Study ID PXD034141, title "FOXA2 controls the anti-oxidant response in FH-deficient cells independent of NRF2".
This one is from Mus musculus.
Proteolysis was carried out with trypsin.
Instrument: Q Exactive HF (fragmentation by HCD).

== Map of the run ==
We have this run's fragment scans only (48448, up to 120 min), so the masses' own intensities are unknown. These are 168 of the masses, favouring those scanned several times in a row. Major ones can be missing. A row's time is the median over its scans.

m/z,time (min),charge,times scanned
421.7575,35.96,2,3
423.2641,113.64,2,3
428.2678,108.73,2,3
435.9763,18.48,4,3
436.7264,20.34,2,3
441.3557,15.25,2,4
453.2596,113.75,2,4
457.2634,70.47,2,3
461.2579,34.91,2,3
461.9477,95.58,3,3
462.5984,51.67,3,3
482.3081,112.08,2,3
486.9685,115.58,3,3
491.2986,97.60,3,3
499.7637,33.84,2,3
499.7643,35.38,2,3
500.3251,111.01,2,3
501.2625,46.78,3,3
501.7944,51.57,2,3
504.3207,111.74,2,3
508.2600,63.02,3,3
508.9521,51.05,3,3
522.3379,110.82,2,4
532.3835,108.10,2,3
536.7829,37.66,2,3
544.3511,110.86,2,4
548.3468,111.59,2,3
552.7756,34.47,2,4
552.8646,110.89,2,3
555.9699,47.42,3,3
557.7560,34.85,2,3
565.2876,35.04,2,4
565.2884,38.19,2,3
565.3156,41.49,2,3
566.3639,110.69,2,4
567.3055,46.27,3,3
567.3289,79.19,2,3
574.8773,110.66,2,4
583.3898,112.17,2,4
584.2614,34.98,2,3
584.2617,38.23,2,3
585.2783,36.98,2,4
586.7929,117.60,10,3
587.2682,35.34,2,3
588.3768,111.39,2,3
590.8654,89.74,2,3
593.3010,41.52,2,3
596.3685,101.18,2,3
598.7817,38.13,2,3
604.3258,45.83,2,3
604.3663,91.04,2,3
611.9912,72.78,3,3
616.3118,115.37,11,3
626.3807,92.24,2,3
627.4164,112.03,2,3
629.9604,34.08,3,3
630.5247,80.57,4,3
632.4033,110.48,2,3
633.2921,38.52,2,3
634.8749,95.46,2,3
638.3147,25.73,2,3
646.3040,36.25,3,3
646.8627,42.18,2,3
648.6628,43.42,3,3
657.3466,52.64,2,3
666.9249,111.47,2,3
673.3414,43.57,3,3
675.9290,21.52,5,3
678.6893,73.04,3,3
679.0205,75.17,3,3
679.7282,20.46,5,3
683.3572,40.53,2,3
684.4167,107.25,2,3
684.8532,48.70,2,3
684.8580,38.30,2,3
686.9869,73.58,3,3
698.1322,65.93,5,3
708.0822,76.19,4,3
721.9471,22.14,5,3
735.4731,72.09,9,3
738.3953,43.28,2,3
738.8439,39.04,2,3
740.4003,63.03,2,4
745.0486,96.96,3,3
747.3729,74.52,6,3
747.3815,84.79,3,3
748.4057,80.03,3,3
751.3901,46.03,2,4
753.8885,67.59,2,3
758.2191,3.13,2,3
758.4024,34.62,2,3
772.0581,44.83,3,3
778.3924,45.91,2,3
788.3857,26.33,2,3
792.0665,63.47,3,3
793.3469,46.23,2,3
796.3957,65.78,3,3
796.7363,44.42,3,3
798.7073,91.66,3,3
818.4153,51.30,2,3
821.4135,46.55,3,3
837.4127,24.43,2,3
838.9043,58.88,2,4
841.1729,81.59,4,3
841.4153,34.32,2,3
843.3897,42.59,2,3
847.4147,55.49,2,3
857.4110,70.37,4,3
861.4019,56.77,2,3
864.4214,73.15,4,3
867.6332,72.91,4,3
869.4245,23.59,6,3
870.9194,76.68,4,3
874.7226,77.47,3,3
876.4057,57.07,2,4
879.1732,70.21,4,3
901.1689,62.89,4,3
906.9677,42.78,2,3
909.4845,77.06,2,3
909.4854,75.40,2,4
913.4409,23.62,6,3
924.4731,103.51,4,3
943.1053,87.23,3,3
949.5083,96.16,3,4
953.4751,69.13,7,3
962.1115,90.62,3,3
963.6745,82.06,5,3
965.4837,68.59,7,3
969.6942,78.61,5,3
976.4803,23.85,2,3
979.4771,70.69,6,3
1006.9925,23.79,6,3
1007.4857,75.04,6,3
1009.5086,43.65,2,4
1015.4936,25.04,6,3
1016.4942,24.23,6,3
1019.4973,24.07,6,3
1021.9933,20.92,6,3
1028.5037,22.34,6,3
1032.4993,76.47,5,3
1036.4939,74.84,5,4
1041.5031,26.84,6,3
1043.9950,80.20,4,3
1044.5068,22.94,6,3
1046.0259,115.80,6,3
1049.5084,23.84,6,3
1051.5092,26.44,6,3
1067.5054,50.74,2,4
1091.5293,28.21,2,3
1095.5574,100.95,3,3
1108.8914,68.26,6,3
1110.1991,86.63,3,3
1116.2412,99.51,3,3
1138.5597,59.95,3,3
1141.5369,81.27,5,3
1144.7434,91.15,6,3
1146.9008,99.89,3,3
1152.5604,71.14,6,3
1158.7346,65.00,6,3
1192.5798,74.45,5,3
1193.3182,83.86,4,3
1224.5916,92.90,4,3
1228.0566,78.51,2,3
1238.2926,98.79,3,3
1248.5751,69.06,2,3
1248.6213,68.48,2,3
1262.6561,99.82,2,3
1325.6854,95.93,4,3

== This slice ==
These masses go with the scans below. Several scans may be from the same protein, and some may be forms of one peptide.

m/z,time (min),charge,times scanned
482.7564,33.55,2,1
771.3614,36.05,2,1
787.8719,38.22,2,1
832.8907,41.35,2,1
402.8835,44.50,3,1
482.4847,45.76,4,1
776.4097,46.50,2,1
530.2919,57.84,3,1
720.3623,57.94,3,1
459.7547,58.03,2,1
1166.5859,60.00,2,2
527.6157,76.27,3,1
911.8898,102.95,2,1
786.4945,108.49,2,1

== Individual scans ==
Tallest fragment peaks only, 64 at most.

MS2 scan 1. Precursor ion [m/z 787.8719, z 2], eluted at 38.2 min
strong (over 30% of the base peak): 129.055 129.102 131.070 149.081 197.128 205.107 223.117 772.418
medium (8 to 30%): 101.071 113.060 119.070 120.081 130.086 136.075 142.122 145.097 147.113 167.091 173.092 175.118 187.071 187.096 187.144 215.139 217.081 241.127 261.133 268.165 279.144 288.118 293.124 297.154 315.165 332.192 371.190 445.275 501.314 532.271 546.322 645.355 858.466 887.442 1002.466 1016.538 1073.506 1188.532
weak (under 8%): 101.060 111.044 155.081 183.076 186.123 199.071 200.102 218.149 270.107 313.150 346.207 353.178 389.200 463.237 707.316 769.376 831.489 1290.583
Candidate peptides: {"ITATDADDPETLNAK": 0.90}
Ions assigned: 129.102 y1-H2O | 130.086 y1-NH3 | 147.113 y1 | 187.144 a2 | 197.128 b2-H2O | 215.139 b2 | 218.149 y2 | 268.165 b3-H2O | 270.107 int(ATD-H2O) | 288.118 int(ATD) | 315.165 y3-NH3 | 332.192 y3 | 445.275 y4 | 546.322 y5 | 772.418 y7 | 887.442 y8 | 1002.466 y9 | 1073.506 y10 | 1188.532 y11

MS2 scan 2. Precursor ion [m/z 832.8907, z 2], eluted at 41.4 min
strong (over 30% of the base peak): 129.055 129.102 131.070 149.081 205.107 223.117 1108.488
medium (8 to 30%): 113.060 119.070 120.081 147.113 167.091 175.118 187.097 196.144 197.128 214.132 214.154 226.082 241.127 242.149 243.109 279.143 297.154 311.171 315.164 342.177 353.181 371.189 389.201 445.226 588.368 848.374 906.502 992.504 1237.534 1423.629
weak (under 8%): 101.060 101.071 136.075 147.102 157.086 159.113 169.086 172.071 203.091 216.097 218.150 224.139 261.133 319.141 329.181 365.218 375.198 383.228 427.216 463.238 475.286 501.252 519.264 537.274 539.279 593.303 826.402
Candidate peptides: {"QLSVEPYSQEEAER": 0.99}
Ions assigned: 101.071 a1 | 136.075 Y immonium | 175.118 y1 | 214.154 a2 | 224.139 b2-H2O | 242.149 b2 | 311.171 b3-H2O | 329.181 b3 | 375.198 y3 | 539.279 b5-H2O | 848.374 y7 | 1108.488 y9 | 1237.534 y10 | 1423.629 y12

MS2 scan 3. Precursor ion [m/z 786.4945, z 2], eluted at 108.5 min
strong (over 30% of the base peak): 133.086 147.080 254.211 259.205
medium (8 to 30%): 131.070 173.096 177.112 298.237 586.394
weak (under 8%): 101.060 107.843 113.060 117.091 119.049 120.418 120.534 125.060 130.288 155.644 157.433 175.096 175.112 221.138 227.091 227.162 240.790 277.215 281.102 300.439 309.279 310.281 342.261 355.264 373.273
Candidate peptides: no reliable match

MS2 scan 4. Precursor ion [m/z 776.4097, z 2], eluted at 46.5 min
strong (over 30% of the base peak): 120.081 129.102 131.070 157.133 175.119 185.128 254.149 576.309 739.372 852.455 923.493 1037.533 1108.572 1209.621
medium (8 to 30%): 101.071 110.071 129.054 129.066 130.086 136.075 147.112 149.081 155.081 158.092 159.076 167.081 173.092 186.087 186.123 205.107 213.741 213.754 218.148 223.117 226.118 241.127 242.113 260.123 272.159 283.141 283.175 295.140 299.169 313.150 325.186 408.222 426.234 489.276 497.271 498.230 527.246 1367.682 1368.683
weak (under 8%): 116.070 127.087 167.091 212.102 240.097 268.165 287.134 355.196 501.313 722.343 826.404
Candidate peptides: {"LASATANALYSSNLR": 0.99}
Ions assigned: 136.075 Y immonium | 155.081 int(AT-H2O) | 157.133 a2 | 158.092 y1-NH3 | 159.076 int(AS) | 173.092 int(AT) | 175.119 y1 | 185.128 b2 | 186.087 int(AN) | 242.113 int(SAT-H2O) | 254.149 b3-H2O | 260.123 int(SAT) | 272.159 b3 | 287.134 int(TAN) | 299.169 int(NAL) | 325.186 b4-H2O | 426.234 b5-H2O | 489.276 y4 | 497.271 b6-H2O | 576.309 y5 | 722.343 y6-NH3 | 739.372 y6 | 852.455 y7 | 923.493 y8 | 1037.533 y9 | 1108.572 y10 | 1209.621 y11 | 1367.682 y13 | 1368.683 y13 13C

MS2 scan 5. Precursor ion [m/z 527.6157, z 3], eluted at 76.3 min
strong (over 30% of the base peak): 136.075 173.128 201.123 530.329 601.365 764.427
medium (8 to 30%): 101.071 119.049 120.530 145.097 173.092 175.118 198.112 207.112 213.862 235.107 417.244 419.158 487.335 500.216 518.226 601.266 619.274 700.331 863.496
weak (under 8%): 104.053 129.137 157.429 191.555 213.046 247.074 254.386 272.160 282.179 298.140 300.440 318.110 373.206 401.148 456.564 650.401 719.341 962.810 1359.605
Candidate peptides: {"TVTAMDVVYALK(glut)R": 0.90}
Ions assigned: 104.053 M immonium | 136.075 Y immonium | 145.097 int(TA-CO) | 173.092 int(TA) | 173.128 a2 | 175.118 y1 | 201.123 b2 | 207.112 int(YA-CO) | 235.107 int(YA) | 247.074 int(MD) | 272.160 int(VTA) | 318.110 int(AMD) | 373.206 b4 | 417.244 y2 | 419.158 int(TAMD) | 530.329 y3 | 601.266 b6-H2O | 601.365 y4 | 619.274 b6 | 700.331 b7-H2O | 764.427 y5 | 863.496 y6

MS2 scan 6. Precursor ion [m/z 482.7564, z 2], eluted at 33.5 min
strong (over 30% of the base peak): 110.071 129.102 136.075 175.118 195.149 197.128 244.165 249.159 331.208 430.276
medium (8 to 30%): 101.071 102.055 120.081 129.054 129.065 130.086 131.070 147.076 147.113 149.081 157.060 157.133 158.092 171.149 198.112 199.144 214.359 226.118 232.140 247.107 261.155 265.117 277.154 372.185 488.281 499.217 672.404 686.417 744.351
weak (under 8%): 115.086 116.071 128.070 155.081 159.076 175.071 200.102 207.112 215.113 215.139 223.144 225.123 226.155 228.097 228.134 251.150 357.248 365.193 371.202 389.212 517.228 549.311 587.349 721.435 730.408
Candidate peptides: {"EYK(glut)VVGR": 0.90}
Ions assigned: 102.055 a1 | 136.075 Y immonium | 158.092 y1-NH3 | 175.118 y1 | 215.113 y2-NH3 | 232.140 y2 | 265.117 a2 | 331.208 y3 | 430.276 y4 | 517.228 b3-H2O | 672.404 y5

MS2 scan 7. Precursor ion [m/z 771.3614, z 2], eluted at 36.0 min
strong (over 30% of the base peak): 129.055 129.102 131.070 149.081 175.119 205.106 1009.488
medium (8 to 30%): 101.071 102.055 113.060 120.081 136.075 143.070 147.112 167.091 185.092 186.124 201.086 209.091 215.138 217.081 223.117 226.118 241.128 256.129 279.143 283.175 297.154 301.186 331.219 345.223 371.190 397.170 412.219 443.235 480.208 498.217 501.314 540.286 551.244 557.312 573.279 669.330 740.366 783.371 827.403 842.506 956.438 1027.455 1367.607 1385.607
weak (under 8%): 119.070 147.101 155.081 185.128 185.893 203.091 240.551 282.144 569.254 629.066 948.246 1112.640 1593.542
Candidate peptides: {"(pyro)-QGLDTASEAEPERR": 0.99}
Ions assigned: 101.071 Q immonium | 102.055 E immonium | 175.119 y1 | 282.144 b3 | 331.219 y2 | 397.170 b4 | 443.235 y3-NH3 | 480.208 b5-H2O | 498.217 b5 | 540.286 y4-NH3 | 551.244 b6-H2O | 557.312 y4 | 569.254 b6 | 573.279 y10²⁺ | 669.330 y5-NH3 | 740.366 y6-NH3 | 956.438 y8-NH3 | 1367.607 b13

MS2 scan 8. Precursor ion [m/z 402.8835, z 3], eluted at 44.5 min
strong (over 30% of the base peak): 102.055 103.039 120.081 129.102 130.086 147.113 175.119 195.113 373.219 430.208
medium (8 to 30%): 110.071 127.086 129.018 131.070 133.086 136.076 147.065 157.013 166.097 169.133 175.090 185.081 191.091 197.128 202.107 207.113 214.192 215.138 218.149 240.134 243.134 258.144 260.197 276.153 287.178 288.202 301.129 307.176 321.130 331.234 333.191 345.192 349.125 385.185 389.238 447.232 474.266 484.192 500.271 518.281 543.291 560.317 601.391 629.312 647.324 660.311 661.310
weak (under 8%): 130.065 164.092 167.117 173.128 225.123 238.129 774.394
Candidate peptides: {"KGFNLEELEK": 0.99}
Ions assigned: 102.055 E immonium | 120.081 F immonium | 129.102 y1-H2O | 130.086 y1-NH3 | 147.113 y1 | 258.144 y2-H2O | 276.153 y2 | 333.191 b3 | 389.238 y3 | 430.208 b4-NH3 | 447.232 b4 | 500.271 y4-H2O | 518.281 y4 | 543.291 b5-NH3 | 560.317 b5 | 629.312 y5-H2O | 647.324 y5

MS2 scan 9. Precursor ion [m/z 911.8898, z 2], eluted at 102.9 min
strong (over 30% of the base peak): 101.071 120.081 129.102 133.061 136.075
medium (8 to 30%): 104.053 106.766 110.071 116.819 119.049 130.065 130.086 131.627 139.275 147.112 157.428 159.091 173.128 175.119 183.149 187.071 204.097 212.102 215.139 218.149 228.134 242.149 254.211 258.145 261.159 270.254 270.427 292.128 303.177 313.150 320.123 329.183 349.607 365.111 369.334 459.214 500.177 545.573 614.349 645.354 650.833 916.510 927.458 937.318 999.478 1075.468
Candidate peptides: no peptide assigned

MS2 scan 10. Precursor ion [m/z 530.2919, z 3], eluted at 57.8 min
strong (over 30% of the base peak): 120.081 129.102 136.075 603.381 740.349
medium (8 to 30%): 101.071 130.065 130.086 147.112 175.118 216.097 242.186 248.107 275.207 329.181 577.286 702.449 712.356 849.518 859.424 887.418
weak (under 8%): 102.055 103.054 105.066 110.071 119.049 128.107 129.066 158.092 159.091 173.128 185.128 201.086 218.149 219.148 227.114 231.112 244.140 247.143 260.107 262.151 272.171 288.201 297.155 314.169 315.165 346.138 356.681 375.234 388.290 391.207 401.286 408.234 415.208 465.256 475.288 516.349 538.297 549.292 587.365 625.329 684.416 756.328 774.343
Candidate peptides: {"SRFWYFVSQLKK": 0.99}
Ions assigned: 101.071 Q immonium | 120.081 F immonium | 129.102 y1-H2O | 130.086 y1-NH3 | 136.075 Y immonium | 147.112 y1 | 159.091 W immonium | 216.097 int(SQ) | 219.148 int(FV-CO) | 227.114 b2-NH3 | 242.186 int(LK) | 244.140 b2 | 247.143 int(FV) | 275.207 y2 | 297.155 int(VSQ-H2O) | 315.165 int(VSQ) | 329.181 int(SQL) | 388.290 y3 | 391.207 b3 | 516.349 y4 | 549.292 a4 | 577.286 b4 | 603.381 y5 | 702.449 y6 | 712.356 a5 | 740.349 b5 | 849.518 y7 | 859.424 a6 | 887.418 b6

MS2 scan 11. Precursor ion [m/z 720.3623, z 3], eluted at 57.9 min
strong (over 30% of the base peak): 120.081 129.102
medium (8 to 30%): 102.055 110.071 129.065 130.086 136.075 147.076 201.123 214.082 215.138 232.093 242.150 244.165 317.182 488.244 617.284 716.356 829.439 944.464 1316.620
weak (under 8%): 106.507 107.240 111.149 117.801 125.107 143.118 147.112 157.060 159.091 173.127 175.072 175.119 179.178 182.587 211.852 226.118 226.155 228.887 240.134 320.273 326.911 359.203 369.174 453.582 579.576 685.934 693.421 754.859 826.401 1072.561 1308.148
Candidate peptides: {"SSGLTNGILDEKDIVEESPR": 0.99}
Ions assigned: 102.055 E immonium | 147.076 a2 | 157.060 b2-H2O | 175.072 b2 | 175.119 y1 | 214.082 b3-H2O | 232.093 b3 | 359.203 y3 | 488.244 y4 | 617.284 b7 | 716.356 y6 | 829.439 y7 | 944.464 y8 | 1072.561 y9 | 1316.620 y11

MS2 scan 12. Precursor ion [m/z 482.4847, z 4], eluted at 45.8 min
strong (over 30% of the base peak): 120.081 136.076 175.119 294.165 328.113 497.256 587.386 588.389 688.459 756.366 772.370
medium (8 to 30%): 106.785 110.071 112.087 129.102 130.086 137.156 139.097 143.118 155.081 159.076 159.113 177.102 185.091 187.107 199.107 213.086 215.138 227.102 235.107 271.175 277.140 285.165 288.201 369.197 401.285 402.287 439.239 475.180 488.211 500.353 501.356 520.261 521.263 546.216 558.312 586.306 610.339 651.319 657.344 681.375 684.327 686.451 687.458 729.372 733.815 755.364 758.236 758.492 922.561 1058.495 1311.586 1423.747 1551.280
Candidate peptides: {"AGRPGFADPDDFALGAGHR": 0.99}
Ions assigned: 110.071 H immonium | 112.087 R-NH3 immonium | 120.081 F immonium | 175.119 y1 | 285.165 b3 | 294.165 y2-H2O | 328.113 int(DPD) | 369.197 y3 | 439.239 b5 | 475.180 int(PDDF) | 488.211 int(PGFAD) | 497.256 y5 | 546.216 int(PDDFA) | 558.312 a6 | 586.306 b6 | 610.339 y6 | 657.344 b7 | 681.375 y7 | 772.370 b8 | 1058.495 y10

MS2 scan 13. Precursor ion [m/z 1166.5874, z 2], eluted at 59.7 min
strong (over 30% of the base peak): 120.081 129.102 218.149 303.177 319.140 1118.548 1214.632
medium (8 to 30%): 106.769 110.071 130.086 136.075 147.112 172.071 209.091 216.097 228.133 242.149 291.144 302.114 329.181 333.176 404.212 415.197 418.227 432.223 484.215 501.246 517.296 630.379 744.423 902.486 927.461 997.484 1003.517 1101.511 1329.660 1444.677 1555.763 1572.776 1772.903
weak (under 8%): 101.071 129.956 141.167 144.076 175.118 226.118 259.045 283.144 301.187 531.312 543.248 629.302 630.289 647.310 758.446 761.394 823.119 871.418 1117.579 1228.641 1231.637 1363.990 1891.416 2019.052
Candidate peptides: {"NGFIQSLKDDPSQSANLLADAK": 0.75, "other": 0.25}
Ions assigned: 101.071 Q immonium | 120.081 F immonium | 129.102 y1-H2O | 130.086 y1-NH3 | 144.076 a2 | 147.112 y1 | 172.071 b2 | 216.097 int(QS) | 218.149 y2 | 228.133 int(NL) | 242.149 int(IQ) | 291.144 a3 | 302.114 b3-NH3 | 319.140 b3 | 329.181 int(IQS) | 333.176 y3 | 404.212 y4 | 415.197 b4-NH3 | 432.223 b4 | 517.296 y5 | 629.302 b6-H2O | 630.289 b6-NH3 | 630.379 y6 | 647.310 b6 | 744.423 y7 | 902.486 y9 | 1003.517 b9 | 1101.511 b10-NH3 | 1117.579 y11 | 1118.548 b10 | 1214.632 y12 | 1329.660 y13 | 1444.677 y14 | 1555.763 y15-NH3 | 1572.776 y15 | 1772.903 y17

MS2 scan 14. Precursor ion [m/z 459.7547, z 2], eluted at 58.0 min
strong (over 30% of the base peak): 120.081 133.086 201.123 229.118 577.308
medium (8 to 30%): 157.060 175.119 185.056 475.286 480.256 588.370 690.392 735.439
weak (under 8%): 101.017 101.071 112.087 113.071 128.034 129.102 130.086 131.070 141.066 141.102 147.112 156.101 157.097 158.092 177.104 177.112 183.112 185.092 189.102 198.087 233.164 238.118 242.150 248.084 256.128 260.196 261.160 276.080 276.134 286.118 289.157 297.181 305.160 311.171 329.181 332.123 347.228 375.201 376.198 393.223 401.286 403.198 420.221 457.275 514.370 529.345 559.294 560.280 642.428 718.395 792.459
Candidate peptides: {"DLLPSAFR": 0.99}
Ions assigned: 112.087 R-NH3 immonium | 120.081 F immonium | 157.097 int(PS-CO) | 158.092 y1-NH3 | 175.119 y1 | 185.092 int(PS) | 201.123 a2 | 229.118 b2 | 238.118 int(PSA-H2O) | 256.128 int(PSA) | 289.157 y5²⁺ | 305.160 y2-NH3 | 376.198 y3-NH3 | 393.223 y3 | 403.198 int(PSAF) | 480.256 y4 | 559.294 y5-H2O | 560.280 y5-NH3 | 577.308 y5 | 690.392 y6
Probable co-eluting peptide: GAFIQLLR, charge 2, m/z 459.28; its peaks: 276.134 b3 | 401.286 y3 | 529.345 y4 | 642.428 y5

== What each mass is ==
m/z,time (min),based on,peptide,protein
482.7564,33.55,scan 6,EYK(glut)VVGR,Rpl18a
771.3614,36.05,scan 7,(pyro)-QGLDTASEAEPERR,Fam83h
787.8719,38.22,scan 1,ITATDADDPETLNAK,Dsg2
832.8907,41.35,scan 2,QLSVEPYSQEEAER,Znf593
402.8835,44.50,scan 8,KGFNLEELEK,Gnl3
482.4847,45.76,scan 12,AGRPGFADPDDFALGAGHR,Fam83h
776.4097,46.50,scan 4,LASATANALYSSNLR,Fam83h
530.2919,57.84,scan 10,SRFWYFVSQLKK,Rpl18a
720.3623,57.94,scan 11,SSGLTNGILDEKDIVEESPR,Gnl3
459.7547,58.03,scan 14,DLLPSAFR,Fam83h
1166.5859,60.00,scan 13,NGFIQSLKDDPSQSANLLADAK (uncertain),-
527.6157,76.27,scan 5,TVTAMDVVYALK(glut)R,H4c1
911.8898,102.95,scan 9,unlabelled,-
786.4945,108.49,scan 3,unlabelled,-

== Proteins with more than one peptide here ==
- Scans 4, 7, 12 and 14: 4 peptides of Protein FAM83H (Fam83h, Q148V8). These scans cover residues 477-495, 555-568, 616-623 and 1055-1069 of its 1209 residues.
- Scans 6 and 10: 2 peptides of Large ribosomal subunit protein eL20 (Rpl18a, P62717). These scans cover residues 9-15 and 42-53 of its 176 residues.
- Scans 8 and 11: 2 peptides of Guanine nucleotide-binding protein-like 3 (Gnl3, Q8CI11). These scans cover residues 420-429 and 451-470 of its 538 residues.